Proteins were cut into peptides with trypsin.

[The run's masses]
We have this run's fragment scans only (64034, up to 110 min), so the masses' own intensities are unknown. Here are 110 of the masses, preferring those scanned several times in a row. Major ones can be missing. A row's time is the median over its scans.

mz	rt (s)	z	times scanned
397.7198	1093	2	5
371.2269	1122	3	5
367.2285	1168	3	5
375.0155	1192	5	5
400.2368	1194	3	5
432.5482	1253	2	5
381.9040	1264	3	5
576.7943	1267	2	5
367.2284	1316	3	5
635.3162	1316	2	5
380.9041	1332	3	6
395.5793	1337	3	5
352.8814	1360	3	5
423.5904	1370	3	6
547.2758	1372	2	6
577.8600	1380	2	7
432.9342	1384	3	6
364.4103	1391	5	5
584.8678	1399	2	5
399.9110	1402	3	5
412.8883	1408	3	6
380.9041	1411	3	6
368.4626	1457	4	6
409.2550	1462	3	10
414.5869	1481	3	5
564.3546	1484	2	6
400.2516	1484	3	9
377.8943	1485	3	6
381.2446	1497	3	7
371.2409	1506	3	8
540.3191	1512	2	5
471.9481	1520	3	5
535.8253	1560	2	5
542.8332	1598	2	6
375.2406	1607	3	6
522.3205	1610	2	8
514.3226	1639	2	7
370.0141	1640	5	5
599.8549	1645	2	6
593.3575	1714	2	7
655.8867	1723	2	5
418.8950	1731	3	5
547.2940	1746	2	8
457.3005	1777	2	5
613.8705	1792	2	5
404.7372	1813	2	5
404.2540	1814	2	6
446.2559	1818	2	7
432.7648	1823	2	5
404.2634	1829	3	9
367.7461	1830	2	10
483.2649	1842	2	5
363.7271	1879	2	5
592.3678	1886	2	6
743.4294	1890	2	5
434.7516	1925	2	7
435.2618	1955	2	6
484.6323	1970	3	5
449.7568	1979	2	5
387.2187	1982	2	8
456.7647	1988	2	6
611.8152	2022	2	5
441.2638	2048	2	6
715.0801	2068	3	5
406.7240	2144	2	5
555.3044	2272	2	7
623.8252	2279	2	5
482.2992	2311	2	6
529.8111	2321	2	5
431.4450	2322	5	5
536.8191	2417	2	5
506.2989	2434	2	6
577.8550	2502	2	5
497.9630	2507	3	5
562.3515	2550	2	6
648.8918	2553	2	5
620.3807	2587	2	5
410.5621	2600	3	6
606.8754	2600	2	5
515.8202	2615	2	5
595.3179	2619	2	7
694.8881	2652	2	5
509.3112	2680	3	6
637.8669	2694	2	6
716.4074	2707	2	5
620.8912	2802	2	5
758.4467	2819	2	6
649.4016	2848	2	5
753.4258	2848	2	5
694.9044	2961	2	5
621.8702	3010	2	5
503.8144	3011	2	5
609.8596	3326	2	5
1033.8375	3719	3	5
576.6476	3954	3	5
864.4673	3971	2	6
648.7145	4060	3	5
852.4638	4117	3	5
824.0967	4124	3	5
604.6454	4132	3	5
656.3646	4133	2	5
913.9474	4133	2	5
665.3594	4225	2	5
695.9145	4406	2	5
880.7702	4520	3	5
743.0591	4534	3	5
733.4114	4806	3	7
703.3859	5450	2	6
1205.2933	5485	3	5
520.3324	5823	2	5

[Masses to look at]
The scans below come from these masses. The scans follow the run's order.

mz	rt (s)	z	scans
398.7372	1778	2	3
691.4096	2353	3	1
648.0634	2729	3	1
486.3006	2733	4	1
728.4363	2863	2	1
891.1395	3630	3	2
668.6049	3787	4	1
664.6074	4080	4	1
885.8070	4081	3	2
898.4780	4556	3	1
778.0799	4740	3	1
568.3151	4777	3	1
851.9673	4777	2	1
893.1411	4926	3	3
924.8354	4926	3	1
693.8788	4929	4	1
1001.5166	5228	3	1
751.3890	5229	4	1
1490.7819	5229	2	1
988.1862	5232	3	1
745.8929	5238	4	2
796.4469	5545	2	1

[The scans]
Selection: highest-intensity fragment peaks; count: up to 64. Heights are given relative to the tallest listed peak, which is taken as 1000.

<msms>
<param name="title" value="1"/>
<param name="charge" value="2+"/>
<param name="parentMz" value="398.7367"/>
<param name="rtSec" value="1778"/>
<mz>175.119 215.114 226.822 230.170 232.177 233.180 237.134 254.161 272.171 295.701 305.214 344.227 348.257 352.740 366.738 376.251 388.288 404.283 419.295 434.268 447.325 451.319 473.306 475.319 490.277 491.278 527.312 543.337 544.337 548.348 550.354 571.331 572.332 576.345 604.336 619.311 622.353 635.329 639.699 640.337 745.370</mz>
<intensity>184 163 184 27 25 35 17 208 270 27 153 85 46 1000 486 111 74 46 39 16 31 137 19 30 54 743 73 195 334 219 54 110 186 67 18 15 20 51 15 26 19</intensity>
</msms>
ID: unassigned

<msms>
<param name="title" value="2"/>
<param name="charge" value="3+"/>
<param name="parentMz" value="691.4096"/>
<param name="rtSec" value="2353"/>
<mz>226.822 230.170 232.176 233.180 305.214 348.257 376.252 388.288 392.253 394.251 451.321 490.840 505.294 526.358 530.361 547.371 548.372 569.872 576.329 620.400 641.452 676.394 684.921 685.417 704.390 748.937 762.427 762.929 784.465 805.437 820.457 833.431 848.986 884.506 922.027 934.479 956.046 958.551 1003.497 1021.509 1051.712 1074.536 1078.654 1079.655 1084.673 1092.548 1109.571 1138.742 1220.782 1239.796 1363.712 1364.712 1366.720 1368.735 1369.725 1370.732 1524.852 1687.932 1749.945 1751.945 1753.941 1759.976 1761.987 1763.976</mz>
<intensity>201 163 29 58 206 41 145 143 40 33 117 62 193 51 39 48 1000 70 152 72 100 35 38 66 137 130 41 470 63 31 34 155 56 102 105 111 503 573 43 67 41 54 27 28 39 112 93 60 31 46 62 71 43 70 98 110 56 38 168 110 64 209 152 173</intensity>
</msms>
ID: [+304.2071]-AEAQETSAK[+304.2071]PK[+304.2071] (prob. 99%)
Fragment annotation:
ion	m/z
y1	451.32
y2	548.37
y3++	490.84
y4	1051.71
y4++	526.36
y5	1138.74
y5++	569.87
y6	1239.80
y6++	620.40
y7++	684.92
y9++	784.47
y10++	848.99
b1	376.25
b2	505.29
b3	576.33
b4	704.39
b5	833.43
b6	934.48
b7	1021.51
b8	1092.55
b9	1524.85
b9++	762.93
y2-H2O	530.36
b7-H2O	1003.50
b8-H2O	1074.54
a1	348.26
a4	676.39
a5	805.44
intact tag	305.21

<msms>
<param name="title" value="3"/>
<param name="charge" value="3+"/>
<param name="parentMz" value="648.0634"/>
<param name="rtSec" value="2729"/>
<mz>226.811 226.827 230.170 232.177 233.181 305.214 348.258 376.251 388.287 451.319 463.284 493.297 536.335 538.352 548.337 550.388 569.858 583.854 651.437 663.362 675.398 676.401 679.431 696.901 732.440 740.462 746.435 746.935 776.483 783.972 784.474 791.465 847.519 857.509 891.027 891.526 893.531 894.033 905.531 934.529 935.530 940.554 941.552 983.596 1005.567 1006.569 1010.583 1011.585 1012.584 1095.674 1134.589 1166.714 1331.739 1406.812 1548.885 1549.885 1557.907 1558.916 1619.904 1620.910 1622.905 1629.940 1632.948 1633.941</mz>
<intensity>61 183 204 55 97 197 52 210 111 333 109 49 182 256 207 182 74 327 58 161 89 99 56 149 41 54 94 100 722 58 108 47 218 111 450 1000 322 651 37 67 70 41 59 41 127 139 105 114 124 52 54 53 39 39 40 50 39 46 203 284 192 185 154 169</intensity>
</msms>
ID: [+304.2071]-ASAEK[+304.2071]APEVK[+304.2071] (prob. 99%)
Fragment annotation:
ion	m/z
y1	451.32
y2	550.39
y3	679.43
y4	776.48
y5	847.52
y8++	740.46
y9++	783.97
b1	376.25
b2	463.28
b4	663.36
b5	1095.67
b5++	548.34
b6++	583.85
b8++	696.90
b9++	746.44
a1	348.26
intact tag	305.21
b9++ M+1	746.94
y9++ M+1	784.47

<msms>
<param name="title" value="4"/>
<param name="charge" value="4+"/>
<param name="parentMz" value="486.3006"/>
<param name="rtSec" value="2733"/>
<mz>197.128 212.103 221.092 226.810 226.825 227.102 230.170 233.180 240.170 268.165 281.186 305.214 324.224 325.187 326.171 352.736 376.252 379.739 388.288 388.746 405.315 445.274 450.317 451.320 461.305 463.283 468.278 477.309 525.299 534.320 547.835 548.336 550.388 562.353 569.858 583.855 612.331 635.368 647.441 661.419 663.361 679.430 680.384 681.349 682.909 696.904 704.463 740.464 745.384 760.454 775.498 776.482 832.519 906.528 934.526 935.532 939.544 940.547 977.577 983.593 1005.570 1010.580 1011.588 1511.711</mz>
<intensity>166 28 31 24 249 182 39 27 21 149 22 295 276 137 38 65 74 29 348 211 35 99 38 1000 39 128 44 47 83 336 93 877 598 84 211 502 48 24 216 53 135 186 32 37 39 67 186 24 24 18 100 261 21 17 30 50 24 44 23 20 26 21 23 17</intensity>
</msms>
Same neutral mass as scan 3, in a different charge state and at about the same time. Shared peaks include that scan's b4, b5++, b6++, b8++, y1, y2, y3 and y4.
ID: [+304.2071]-ASAEK[+304.2071]APEVK[+304.2071] (prob. 99%)
Fragment annotation:
ion	m/z
y1	451.32
y2	550.39
y3	679.43
y4	776.48
y4++	388.75
b1	376.25
b2	463.28
b3	534.32
b4	663.36
b5++	548.34
b6++	583.86
b8++	696.90
y3-H2O	661.42
y4-H2O++	379.74
b2-H2O	445.27
a4	635.37
internal PE	227.10
internal PEV	326.17
internal EK[+304.2071]	562.35
intact tag	305.21

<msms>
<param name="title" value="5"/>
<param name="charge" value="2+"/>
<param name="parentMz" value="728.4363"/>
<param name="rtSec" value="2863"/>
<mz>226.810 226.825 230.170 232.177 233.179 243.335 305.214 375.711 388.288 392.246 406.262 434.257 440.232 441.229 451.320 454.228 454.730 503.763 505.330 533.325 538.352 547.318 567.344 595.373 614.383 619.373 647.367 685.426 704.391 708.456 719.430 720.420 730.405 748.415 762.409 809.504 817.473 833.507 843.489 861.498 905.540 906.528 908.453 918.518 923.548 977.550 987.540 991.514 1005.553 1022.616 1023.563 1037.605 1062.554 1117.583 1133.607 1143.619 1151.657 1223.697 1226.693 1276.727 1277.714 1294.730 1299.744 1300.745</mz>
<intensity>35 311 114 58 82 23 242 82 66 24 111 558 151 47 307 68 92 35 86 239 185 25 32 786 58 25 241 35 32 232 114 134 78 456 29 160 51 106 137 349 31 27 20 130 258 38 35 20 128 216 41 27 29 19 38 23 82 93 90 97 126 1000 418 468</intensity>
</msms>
ID: [+304.2071]-EVNTIGSK[+304.2071] (prob. 99%)
Fragment annotation:
ion	m/z
y1	451.32
y2	538.35
y3	595.37
y4	708.46
y5	809.50
y6	923.55
y7	1022.62
b1	434.26
b2	533.33
b3	647.37
b4	748.42
b5	861.50
b6	918.52
b7	1005.55
y6-H2O	905.54
y6-NH3	906.53
b4-H2O	730.41
b5-H2O	843.49
b7-H2O	987.54
a1	406.26
a2	505.33
a3	619.37
a4	720.42
a5	833.51
prec-H2O++	719.43
intact tag	305.21

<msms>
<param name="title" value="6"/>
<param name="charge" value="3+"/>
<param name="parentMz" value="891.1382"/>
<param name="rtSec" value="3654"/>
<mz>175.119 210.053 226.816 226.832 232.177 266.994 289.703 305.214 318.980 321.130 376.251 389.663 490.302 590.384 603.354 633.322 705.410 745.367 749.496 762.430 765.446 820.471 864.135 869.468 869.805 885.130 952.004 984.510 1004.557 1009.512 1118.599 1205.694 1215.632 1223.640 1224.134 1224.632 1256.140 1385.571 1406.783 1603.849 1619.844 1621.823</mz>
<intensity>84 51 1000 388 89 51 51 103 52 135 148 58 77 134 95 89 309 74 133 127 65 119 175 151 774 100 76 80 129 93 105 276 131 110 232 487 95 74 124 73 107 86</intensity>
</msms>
ID: [+304.2071]-ATIDGLENM[+15.9949]NSPEMVAAK[+304.2071]R (prob. 99%)
Fragment annotation:
ion	m/z
y1	175.12
y4	749.50
y6++	490.30
y8	1205.69
y8++	603.35
y10	1406.78
b1	376.25
b3	590.38
b4	705.41
b5	762.43
b7	1004.56
b8	1118.60
y12-CH4SO	1603.85
prec-CH4SO+++	869.81
prec-H2O+++	885.13
intact tag	305.21

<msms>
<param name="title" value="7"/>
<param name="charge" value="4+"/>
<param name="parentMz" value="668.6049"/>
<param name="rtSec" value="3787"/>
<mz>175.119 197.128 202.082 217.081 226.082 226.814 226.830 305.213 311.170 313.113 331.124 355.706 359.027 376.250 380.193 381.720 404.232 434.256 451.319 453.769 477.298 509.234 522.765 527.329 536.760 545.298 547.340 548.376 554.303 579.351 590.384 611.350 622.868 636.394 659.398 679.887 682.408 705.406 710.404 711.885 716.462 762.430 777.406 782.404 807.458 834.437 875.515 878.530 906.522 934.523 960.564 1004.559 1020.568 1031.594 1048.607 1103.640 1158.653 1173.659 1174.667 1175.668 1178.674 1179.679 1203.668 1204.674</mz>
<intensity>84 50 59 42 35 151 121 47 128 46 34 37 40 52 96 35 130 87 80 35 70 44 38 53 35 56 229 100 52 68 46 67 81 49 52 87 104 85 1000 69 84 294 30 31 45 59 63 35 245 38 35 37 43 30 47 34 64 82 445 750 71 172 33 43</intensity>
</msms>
The same neutral mass as scan 6, at another charge, but 2 min later. A modification may sit on another residue here, which would move the fragments between the two sites. The peaks in common include scan 6's b1, b3, b4, b5, b7 and y1.
ID: [+304.2071]-ATIDGLENMNSPEM[+15.9949]VAAK[+304.2071]R (prob. 99%)
Fragment annotation:
ion	m/z
y1	175.12
y8++	611.35
y10++	711.89
y11++	777.41
y12++	834.44
b1	376.25
b2	477.30
b3	590.38
b4	705.41
b5	762.43
b6	875.52
b7	1004.56
y7-NH3++	554.30
y8-H2O	1203.67
y8-NH3	1204.67
y8-CH4SO++	579.35
y10-CH4SO++	679.89
intact tag	305.21

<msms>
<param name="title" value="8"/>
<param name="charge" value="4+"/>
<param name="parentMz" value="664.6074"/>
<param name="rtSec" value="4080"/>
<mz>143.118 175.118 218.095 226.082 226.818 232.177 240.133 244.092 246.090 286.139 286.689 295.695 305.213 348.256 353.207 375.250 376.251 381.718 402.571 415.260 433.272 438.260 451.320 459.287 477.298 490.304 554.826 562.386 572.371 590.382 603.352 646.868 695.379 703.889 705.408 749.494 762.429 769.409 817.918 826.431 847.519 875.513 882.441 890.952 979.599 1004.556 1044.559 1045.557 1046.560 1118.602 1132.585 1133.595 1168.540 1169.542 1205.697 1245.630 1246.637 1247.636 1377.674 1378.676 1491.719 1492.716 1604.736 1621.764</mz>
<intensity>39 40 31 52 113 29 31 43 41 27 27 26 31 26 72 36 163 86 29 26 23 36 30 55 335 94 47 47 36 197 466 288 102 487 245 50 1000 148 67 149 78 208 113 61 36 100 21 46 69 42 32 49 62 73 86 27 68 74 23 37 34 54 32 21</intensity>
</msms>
Relative to scan 7, this peptide measures about 15.99 Da lighter. Shared peaks include scan 7's b1, b2, b3, b4, b5, b6, b7 and y1. Shifted by that mass, divided by the ion's charge: scan 7's y8++ to 603.35, y10++ to 703.89, y11++ to 769.41, y12++ to 826.43.
ID: [+304.2071]-ATIDGLENMNSPEMVAAK[+304.2071]R (prob. 99%)
Fragment annotation:
ion	m/z
y1	175.12
y4	749.49
y4++	375.25
y6	979.60
y6++	490.30
y7++	554.83
y8	1205.70
y8++	603.35
y8+++	402.57
y9++	646.87
y10++	703.89
y11++	769.41
y12++	826.43
y13++	890.95
b1	376.25
b2	477.30
b3	590.38
b4	705.41
b5	762.43
b6	875.51
b7	1004.56
b8	1118.60
y10-NH3++	695.38
y12-NH3++	817.92
y13-NH3++	882.44
b2-H2O	459.29
b3-H2O	572.37
a1	348.26
a3	562.39
a6	847.52
internal NM-CO	218.10
internal EN-H2O	226.08
internal EN	244.09
internal NM	246.09
internal IDG	286.14
intact tag	305.21

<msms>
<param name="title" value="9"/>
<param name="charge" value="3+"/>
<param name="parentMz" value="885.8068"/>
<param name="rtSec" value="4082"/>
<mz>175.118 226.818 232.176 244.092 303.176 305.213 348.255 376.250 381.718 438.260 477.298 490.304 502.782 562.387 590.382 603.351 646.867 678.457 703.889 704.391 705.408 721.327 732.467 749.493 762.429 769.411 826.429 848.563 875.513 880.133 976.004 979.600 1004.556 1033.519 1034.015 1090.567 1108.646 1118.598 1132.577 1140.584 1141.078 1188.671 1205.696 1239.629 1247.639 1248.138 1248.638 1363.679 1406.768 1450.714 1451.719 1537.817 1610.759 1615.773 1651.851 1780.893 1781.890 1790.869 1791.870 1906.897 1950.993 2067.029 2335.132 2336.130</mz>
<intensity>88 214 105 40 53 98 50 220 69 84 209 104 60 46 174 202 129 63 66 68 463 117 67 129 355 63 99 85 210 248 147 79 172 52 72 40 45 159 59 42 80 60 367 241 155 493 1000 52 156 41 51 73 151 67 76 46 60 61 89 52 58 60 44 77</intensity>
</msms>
The same neutral mass as scan 8, at another charge and at about the same time. The peaks in common include that scan's y6, y6++, y8, y8++, y9++, y10++, y11++ and y12++.
ID: [+304.2071]-ATIDGLENMNSPEMVAAK[+304.2071]R (prob. 99%)
Fragment annotation:
ion	m/z
y1	175.12
y3	678.46
y4	749.49
y5	848.56
y6	979.60
y6++	490.30
y7	1108.65
y8	1205.70
y8++	603.35
y9++	646.87
y10	1406.77
y10++	703.89
y11	1537.82
y11++	769.41
y12	1651.85
y12++	826.43
y13	1780.89
y15	1950.99
y15++	976.00
y16++	1033.52
y18++	1140.58
b1	376.25
b2	477.30
b3	590.38
b4	705.41
b5	762.43
b6	875.51
b7	1004.56
b8	1118.60
b10	1363.68
b11	1450.71
y4-NH3	732.47
y8-NH3	1188.67
a1	348.26
a3	562.39
prec-NH3+++	880.13
internal EN	244.09
intact tag	305.21
y10++ M+1	704.39
y16++ M+1	1034.02
y18++ M+1	1141.08
b11 M+1	1451.72
y13 M+1	1781.89

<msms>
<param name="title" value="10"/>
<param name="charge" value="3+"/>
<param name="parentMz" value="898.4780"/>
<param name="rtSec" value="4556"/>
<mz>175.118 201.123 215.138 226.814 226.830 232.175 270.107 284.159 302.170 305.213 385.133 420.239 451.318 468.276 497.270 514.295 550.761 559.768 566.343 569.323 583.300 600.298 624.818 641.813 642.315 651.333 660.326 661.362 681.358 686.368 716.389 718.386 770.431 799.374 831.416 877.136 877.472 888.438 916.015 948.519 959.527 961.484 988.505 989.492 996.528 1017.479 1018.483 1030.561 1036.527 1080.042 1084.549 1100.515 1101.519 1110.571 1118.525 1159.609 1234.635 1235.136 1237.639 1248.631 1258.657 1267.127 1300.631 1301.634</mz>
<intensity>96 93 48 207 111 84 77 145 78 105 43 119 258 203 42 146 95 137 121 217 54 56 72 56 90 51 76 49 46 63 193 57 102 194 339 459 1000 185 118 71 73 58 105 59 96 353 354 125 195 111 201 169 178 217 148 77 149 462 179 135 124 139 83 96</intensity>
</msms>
ID: [+304.2071]-DYTDGM[+15.9949]K[+304.2071]VEALANFPIER (prob. 90%)
Fragment annotation:
ion	m/z
y1	175.12
y4	514.30
y5	661.36
y8	959.53
y9	1030.56
y10	1159.61
b1	420.24
b2	583.30
b4	799.37
y4-NH3	497.27
y15-H2O++	996.53
prec-CH4SO+++	877.14
intact tag	305.21
prec-CH4SO+++ M+1	877.47
Looks chimeric with: [+304.2071]-YTFDGETVTLSPSQGVNQLHGGPEGFDK[+304.2071], charge 4, m/z 897.96; its peaks: y1 451.32, y2 566.34, b2 569.32, b3 716.39, y4 770.43, b4 831.42, b5 888.44, b6 1017.48, y8 1110.57, b7 1118.53

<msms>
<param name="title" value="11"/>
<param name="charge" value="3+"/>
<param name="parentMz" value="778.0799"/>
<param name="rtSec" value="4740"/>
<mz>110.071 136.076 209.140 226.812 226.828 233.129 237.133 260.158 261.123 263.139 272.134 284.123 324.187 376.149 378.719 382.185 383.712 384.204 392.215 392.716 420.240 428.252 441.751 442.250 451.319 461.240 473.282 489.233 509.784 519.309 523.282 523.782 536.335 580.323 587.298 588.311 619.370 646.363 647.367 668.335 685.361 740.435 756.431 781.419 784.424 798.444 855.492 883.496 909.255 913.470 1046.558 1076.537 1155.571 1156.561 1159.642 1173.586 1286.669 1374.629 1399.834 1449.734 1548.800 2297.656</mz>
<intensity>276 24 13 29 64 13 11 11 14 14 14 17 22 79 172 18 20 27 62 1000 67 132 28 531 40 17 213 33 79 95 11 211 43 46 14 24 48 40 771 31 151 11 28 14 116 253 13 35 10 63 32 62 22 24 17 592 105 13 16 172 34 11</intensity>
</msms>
ID: [+304.2071]-DVQHVYLPYDLPDALNR (prob. 99%)
Fragment annotation:
ion	m/z
y4	473.28
y5	588.31
y6	685.36
y7	798.44
y8	913.47
y9	1076.54
y10	1173.59
y10++	587.30
y11	1286.67
y12	1449.73
y13	1548.80
b1	420.24
b2	519.31
b3	647.37
b4	784.42
b4++	392.72
b5	883.50
b5++	442.25
b6	1046.56
b6++	523.78
b7	1159.64
b7++	580.32
y2-NH3	272.13
y6-NH3	668.34
y7-NH3	781.42
y10-H2O	1155.57
y10-NH3	1156.56
b4-H2O++	383.71
b4-NH3++	384.20
a3	619.37
a4	756.43
internal HV-CO	209.14
internal PY-CO	233.13
internal HV	237.13
internal PY	261.12
internal VY	263.14
internal PDA	284.12
internal PYD	376.15
internal LPYD	489.23
imm. H	110.07
imm. Y	136.08

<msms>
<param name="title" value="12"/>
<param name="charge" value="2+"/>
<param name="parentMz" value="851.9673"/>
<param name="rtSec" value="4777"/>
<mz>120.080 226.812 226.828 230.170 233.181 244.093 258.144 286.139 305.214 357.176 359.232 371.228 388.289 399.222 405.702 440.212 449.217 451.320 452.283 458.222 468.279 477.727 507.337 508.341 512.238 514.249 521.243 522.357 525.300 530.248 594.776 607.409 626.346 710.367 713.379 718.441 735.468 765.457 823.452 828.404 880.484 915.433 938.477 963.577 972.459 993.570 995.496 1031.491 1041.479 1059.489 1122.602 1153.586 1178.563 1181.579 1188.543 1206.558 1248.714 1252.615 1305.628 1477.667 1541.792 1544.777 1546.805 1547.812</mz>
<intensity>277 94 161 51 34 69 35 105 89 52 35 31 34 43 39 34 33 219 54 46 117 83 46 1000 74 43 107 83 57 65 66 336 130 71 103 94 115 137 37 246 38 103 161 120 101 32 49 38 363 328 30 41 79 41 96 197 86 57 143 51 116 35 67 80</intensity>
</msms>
ID: [+304.2071]-FEELDGWAK[+304.2071] (prob. 99%)
Fragment annotation:
ion	m/z
y1	451.32
y2	522.36
y4	765.46
y5	880.48
y6	993.57
y7	1122.60
b1	452.28
b3	710.37
b4	823.45
b5	938.48
b6	995.50
b7	1181.58
b8	1252.62
a7	1153.59
imm. F	120.08
intact tag	305.21

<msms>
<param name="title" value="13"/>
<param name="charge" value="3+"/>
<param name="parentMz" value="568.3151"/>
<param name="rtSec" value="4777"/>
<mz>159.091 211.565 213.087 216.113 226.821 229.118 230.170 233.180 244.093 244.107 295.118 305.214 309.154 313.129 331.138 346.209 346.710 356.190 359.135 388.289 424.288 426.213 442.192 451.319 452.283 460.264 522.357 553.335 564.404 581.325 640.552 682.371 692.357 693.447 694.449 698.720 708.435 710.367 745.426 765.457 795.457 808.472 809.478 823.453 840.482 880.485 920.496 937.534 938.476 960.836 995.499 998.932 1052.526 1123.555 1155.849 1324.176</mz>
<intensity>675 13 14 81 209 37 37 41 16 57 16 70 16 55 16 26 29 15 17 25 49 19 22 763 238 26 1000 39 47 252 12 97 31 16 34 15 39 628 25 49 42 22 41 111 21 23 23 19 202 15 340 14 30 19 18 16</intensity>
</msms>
Same neutral mass as scan 12, in a different charge state and at about the same time. Recurring here: scan 12's b3, b4, b5, b6, y1, y2, y4 and y5.
ID: [+304.2071]-FEELDGWAK[+304.2071] (prob. 99%)
Fragment annotation:
ion	m/z
y1	451.32
y2	522.36
y3	708.44
y4	765.46
y5	880.49
b1	452.28
b2	581.33
b3	710.37
b4	823.45
b5	938.48
b6	995.50
y3-NH3++	346.21
b3-H2O	692.36
a1	424.29
a2	553.34
a3	682.37
a4	795.46
internal GW-CO	216.11
internal LD	229.12
internal GW	244.11
internal DGW	359.14
imm. W	159.09
intact tag	305.21

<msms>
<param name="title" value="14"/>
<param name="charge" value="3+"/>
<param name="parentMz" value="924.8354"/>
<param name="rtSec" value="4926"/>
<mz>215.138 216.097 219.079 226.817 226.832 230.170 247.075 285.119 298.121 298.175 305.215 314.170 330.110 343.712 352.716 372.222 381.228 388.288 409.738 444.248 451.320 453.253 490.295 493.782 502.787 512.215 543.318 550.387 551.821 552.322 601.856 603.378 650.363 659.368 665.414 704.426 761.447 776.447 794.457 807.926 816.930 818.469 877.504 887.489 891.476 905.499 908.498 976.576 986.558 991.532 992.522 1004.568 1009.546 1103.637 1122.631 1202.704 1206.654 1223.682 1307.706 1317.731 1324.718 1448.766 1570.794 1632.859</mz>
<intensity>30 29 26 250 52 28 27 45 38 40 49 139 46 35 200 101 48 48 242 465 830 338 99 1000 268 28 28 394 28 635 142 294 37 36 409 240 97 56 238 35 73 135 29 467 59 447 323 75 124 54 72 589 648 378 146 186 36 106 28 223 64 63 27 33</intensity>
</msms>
ID: [+304.2071]-GQLTGGSVVVDMTTITNEDVK[+304.2071] (prob. 99%)
Fragment annotation:
ion	m/z
y1	451.32
y2	550.39
y3	665.41
y4	794.46
y5	908.50
y6	1009.55
y7	1122.63
y8	1223.68
y9	1324.72
y11	1570.79
b2	490.30
b3	603.38
b4	704.43
b5	761.45
b6	818.47
b7	905.50
b8	1004.57
b9	1103.64
b10	1202.70
b11	1317.73
b12	1448.77
y4-H2O	776.45
y5-NH3	891.48
y6-H2O	991.53
y6-NH3	992.52
y8-NH3	1206.65
y9-NH3	1307.71
b7-H2O	887.49
b8-H2O	986.56
b14-H2O	1632.86
a7	877.50
a8	976.58
internal LT	215.14
internal TN	216.10
internal DM-CO	219.08
internal DM	247.08
internal VVD	314.17
intact tag	305.22

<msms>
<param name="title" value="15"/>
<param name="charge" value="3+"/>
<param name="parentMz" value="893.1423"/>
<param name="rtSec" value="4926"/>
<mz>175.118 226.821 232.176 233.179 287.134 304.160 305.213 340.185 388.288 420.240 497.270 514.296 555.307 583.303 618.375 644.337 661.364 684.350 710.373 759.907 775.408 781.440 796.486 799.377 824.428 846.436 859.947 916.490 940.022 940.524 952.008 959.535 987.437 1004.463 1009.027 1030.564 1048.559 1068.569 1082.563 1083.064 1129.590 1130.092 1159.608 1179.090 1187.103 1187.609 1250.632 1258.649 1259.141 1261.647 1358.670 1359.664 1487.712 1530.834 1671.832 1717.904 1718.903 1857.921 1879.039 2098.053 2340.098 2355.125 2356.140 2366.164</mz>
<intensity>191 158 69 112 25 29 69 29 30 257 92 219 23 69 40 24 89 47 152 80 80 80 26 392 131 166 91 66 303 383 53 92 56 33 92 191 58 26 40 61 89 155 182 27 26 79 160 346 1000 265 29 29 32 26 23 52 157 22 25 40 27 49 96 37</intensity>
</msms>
Compared with scan 10, the neutral mass is about 16.01 Da lighter. Shared peaks include scan 10's b2, b4, y1, y4, y5, y8, y9 and y10.
ID: [+304.2071]-DYTDGMK[+304.2071]VEALANFPIER (prob. 99%)
Fragment annotation:
ion	m/z
y1	175.12
y2	304.16
y4	514.30
y5	661.36
y6	775.41
y8	959.54
y9	1030.56
y10	1159.61
y14	1879.04
y14++	940.02
y17++	1129.59
b1	420.24
b2	583.30
b3	684.35
b4	799.38
b6	987.44
b7++	710.37
b8++	759.91
b9++	824.43
b10++	859.95
b11++	916.49
b12++	952.01
b13++	1009.03
b14++	1082.56
y2-NH3	287.13
y4-NH3	497.27
y5-NH3	644.34
a2	555.31
internal PIE	340.19
intact tag	305.21
y14++ M+1	940.52
b14++ M+1	1083.06
y17++ M+1	1130.09

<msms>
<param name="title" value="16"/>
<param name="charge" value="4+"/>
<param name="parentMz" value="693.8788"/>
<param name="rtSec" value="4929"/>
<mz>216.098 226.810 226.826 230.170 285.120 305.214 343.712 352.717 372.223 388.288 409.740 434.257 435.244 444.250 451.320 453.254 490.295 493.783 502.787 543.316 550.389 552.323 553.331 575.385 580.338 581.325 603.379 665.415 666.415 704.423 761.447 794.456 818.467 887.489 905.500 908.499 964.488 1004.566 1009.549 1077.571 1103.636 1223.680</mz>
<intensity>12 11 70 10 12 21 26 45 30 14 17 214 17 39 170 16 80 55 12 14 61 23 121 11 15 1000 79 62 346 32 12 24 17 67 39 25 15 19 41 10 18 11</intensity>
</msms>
The same neutral mass as scan 14, in a different charge state and at about the same time. Shared peaks include scan 14's b9, y1, y2, y3, y4, y5, y6 and y8.
ID: [+304.2071]-GQLTGGSVVVDMTTITNEDVK[+304.2071] (prob. 99%)
Fragment annotation:
ion	m/z
y1	451.32
y2	550.39
y3	665.42
y4	794.46
y5	908.50
y6	1009.55
y8	1223.68
b2	490.30
b3	603.38
b4	704.42
b5	761.45
b6	818.47
b7	905.50
b8	1004.57
b9	1103.64
b7-H2O	887.49
a3	575.39
internal TGG	216.10
intact tag	305.21

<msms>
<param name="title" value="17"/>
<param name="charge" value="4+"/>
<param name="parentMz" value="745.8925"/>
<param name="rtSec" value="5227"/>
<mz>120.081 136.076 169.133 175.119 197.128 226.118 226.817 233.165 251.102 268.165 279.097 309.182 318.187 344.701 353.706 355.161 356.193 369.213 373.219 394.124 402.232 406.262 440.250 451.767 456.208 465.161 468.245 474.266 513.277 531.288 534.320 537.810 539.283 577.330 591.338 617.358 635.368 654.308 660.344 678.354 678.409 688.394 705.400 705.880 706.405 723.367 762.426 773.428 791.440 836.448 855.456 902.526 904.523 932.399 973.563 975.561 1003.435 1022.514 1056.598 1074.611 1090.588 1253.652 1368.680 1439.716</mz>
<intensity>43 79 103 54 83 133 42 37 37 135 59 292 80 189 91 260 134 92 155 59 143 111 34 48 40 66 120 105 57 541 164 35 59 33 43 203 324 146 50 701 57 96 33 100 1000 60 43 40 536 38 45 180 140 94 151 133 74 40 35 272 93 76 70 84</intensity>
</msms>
ID: [+304.2071]-TQTAPVATPQELADYDAIIFGTPTR (prob. 99%)
Fragment annotation:
ion	m/z
y1	175.12
y3	373.22
y4	474.27
y5	531.29
y6	678.35
y7	791.44
y8	904.52
y9	975.56
y10	1090.59
y11	1253.65
y12	1368.68
y13	1439.72
b1	406.26
b2	534.32
b3	635.37
b4	706.41
b6	902.53
b7	973.56
b8	1074.61
y3-NH3	356.19
y5-H2O	513.28
y6-H2O	660.34
y7-H2O	773.43
b3-H2O	617.36
b4-H2O	688.39
b8-H2O	1056.60
a4	678.41
internal PV-CO	169.13
internal PV	197.13
internal PQ	226.12
internal DY-CO	251.10
internal APV	268.17
internal DY	279.10
internal PQE	355.16
internal TAPV	369.21
internal DYD	394.12
internal TPQE	456.21
internal ADYD	465.16
internal PQEL	468.25
internal PQELA	539.28
internal PQELAD	654.31
imm. F	120.08
imm. Y	136.08

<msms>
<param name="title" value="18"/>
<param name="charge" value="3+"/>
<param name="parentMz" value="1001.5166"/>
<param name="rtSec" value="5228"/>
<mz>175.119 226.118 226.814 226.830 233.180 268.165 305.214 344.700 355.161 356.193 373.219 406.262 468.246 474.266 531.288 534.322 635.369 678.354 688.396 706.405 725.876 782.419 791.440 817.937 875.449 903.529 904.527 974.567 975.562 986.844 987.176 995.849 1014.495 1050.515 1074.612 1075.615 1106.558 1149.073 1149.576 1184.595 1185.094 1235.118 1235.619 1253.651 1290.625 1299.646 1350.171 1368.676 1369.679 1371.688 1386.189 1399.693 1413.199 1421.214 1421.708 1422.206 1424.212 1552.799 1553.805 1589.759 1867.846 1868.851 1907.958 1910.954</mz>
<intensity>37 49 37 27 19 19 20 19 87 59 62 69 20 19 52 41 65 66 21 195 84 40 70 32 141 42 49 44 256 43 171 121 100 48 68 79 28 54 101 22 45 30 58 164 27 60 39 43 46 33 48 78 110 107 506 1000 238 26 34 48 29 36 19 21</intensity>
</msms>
Compared with scan 17, the neutral mass is about 21.99 Da heavier. Recurring here: scan 17's y4, y5, y6, y7, y8, y9, y11 and y12.
ID: [+304.2071]-TQTAPVATPQELADYDAIIFGTPTR + a sodium ion in place of a proton (+21.982 Da) (site open) (prob. 90%)
Fragment annotation:
ion	m/z
y1	175.12
y3	373.22
y4	474.27
y5	531.29
y6	678.35
y7	791.44
y8	904.53
y9	975.56
y11	1253.65
y12	1368.68
y14	1552.80
y21++	1149.07
y22++	1184.60
y23++	1235.12
b1	406.26
b2	534.32
b3	635.37
b4	706.41
b8	1074.61
y3-NH3	356.19
y13-H2O	1421.71
y24-NH3++	1290.63
b4-H2O	688.40
prec-NH3+++	995.85
internal PQ	226.12
internal APV	268.17
intact tag	305.21
b8 M+1	1075.62
y21++ M+1	1149.58
y22++ M+1	1185.09
y23++ M+1	1235.62
y12 M+1	1369.68
y14 M+1	1553.81

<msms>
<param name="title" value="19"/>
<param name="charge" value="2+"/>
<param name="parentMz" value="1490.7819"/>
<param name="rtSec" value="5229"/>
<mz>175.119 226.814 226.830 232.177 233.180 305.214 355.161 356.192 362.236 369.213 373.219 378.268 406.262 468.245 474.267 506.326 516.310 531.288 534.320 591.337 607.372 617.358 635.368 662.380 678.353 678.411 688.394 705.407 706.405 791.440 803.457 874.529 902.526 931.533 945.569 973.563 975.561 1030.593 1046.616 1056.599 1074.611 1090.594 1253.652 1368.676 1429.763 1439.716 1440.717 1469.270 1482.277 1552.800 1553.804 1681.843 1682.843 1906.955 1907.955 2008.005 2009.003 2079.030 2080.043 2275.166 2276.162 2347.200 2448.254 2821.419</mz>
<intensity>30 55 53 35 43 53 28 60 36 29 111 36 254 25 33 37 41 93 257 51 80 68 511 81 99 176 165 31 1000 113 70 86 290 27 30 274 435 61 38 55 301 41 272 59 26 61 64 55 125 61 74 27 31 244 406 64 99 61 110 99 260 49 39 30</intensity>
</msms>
The same neutral mass as scan 17, in a different charge state and at about the same time. Shared peaks include that scan's y5, y6, y7, y9, y10, y11, y12 and y13.
ID: [+304.2071]-TQTAPVATPQELADYDAIIFGTPTR (prob. 99%)
Fragment annotation:
ion	m/z
y1	175.12
y3	373.22
y4	474.27
y5	531.29
y6	678.35
y7	791.44
y9	975.56
y10	1090.59
y11	1253.65
y12	1368.68
y13	1439.72
y14	1552.80
y15	1681.84
y17	1906.96
y18	2008.01
y19	2079.03
y21	2275.17
b1	406.26
b2	534.32
b3	635.37
b4	706.41
b5	803.46
b6	902.53
b7	973.56
b8	1074.61
y3-NH3	356.19
b2-H2O	516.31
b3-H2O	617.36
b4-H2O	688.39
b8-H2O	1056.60
a1	378.27
a2	506.33
a3	607.37
a4	678.41
a6	874.53
a7	945.57
a8	1046.62
prec-NH3++	1482.28
internal PQE	355.16
internal TAPV	369.21
internal PQEL	468.25
intact tag	305.21
y13 M+1	1440.72
y14 M+1	1553.80
y15 M+1	1682.84
y17 M+1	1907.96
y18 M+1	2009.00
y19 M+1	2080.04
y21 M+1	2276.16

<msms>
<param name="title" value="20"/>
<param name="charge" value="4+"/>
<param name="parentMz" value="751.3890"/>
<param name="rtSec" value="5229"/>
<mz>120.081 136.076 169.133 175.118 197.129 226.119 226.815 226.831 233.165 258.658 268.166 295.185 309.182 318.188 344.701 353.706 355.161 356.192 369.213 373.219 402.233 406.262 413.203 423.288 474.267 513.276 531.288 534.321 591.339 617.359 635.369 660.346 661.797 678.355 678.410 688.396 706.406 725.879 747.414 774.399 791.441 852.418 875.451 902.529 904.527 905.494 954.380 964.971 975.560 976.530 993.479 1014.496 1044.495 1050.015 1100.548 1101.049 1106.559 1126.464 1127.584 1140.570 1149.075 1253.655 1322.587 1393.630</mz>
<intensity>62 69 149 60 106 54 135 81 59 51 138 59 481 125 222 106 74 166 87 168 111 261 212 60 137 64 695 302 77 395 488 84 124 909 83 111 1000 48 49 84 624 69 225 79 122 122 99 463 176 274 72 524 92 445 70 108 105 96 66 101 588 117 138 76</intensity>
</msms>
The same neutral mass as scan 18, in a different charge state and at about the same time. The peaks in common include that scan's y4, y5, y6, y7, y8, y9, y11 and y21++.
ID: [+304.2071]-TQTAPVATPQELADYDAIIFGTPTR, carrying a sodium ion in place of a proton (+21.982 Da) at an undetermined site (prob. 90%)
Fragment annotation:
ion	m/z
y1	175.12
y3	373.22
y4	474.27
y5	531.29
y6	678.36
y7	791.44
y8	904.53
y9	975.56
y11	1253.66
y15++	852.42
y17++	964.97
y20++	1100.55
y21++	1149.08
b1	406.26
b2	534.32
b3	635.37
b4	706.41
b6	902.53
y3-NH3	356.19
y5-H2O	513.28
y6-H2O	660.35
y21-NH3++	1140.57
b3-H2O	617.36
b4-H2O	688.40
a4	678.41
internal PV-CO	169.13
internal PV	197.13
internal PQ	226.12
internal APV	268.17
internal TAPV	369.21
imm. F	120.08
imm. Y	136.08
y20++ M+1	1101.05

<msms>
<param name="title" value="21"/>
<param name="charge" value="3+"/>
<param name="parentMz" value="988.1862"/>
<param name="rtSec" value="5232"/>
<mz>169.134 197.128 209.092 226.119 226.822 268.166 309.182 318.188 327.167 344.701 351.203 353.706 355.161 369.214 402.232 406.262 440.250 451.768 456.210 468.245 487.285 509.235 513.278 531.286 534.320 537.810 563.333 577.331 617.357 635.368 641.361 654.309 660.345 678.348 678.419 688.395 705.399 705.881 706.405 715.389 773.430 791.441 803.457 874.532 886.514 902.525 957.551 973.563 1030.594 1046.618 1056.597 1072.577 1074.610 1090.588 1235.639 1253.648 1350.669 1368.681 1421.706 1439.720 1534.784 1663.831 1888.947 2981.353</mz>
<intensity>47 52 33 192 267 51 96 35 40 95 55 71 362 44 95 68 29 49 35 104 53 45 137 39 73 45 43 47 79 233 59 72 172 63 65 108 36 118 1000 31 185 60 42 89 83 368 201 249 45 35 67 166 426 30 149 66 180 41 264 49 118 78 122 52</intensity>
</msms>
ID: unknown

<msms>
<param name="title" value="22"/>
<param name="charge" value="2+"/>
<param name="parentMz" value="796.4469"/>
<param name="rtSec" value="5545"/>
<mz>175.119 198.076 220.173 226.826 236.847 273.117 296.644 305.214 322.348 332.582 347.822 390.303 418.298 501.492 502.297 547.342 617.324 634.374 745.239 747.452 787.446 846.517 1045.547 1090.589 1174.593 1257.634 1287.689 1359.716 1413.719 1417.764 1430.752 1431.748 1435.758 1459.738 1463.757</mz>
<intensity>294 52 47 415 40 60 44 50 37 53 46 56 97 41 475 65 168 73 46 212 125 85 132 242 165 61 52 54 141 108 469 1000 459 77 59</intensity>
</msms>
ID: [+304.2071]-LESLVEDLVN[+0.9840]R (prob. 99%)
Fragment annotation:
ion	m/z
y1	175.12
y4	502.30
y5	617.32
y9	1045.55
y10	1174.59
b1	418.30
b2	547.34
b3	634.37
b4	747.45
b5	846.52
b7	1090.59
b10	1417.76
y2-NH3	273.12
a1	390.30
prec-H2O++	787.45
intact tag	305.21

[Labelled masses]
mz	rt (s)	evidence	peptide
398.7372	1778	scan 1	unlabelled
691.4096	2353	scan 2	[+304.2071]-AEAQETSAK[+304.2071]PK[+304.2071]
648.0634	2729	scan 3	[+304.2071]-ASAEK[+304.2071]APEVK[+304.2071]
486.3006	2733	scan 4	[+304.2071]-ASAEK[+304.2071]APEVK[+304.2071]
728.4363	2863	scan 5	[+304.2071]-EVNTIGSK[+304.2071]
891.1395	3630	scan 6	[+304.2071]-ATIDGLENM[+15.9949]NSPEMVAAK[+304.2071]R
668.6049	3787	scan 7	[+304.2071]-ATIDGLENMNSPEM[+15.9949]VAAK[+304.2071]R
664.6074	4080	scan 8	[+304.2071]-ATIDGLENMNSPEMVAAK[+304.2071]R
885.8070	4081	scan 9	[+304.2071]-ATIDGLENMNSPEMVAAK[+304.2071]R
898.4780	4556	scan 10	[+304.2071]-DYTDGM[+15.9949]K[+304.2071]VEALANFPIER
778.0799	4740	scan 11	[+304.2071]-DVQHVYLPYDLPDALNR
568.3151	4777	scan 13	[+304.2071]-FEELDGWAK[+304.2071]
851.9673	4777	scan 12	[+304.2071]-FEELDGWAK[+304.2071]
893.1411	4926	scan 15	[+304.2071]-DYTDGMK[+304.2071]VEALANFPIER
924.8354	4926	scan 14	[+304.2071]-GQLTGGSVVVDMTTITNEDVK[+304.2071]
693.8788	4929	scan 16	[+304.2071]-GQLTGGSVVVDMTTITNEDVK[+304.2071]
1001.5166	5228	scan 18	[+304.2071]-TQTAPVATPQELADYDAIIFGTPTR with a sodium ion in place of a proton (+21.982 Da); the site is not settled
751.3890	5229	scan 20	[+304.2071]-TQTAPVATPQELADYDAIIFGTPTR with a sodium ion in place of a proton (+21.982 Da) (unlocalised)
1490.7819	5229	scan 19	[+304.2071]-TQTAPVATPQELADYDAIIFGTPTR
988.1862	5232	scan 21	unlabelled
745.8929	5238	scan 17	[+304.2071]-TQTAPVATPQELADYDAIIFGTPTR
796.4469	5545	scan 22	[+304.2071]-LESLVEDLVN[+0.9840]R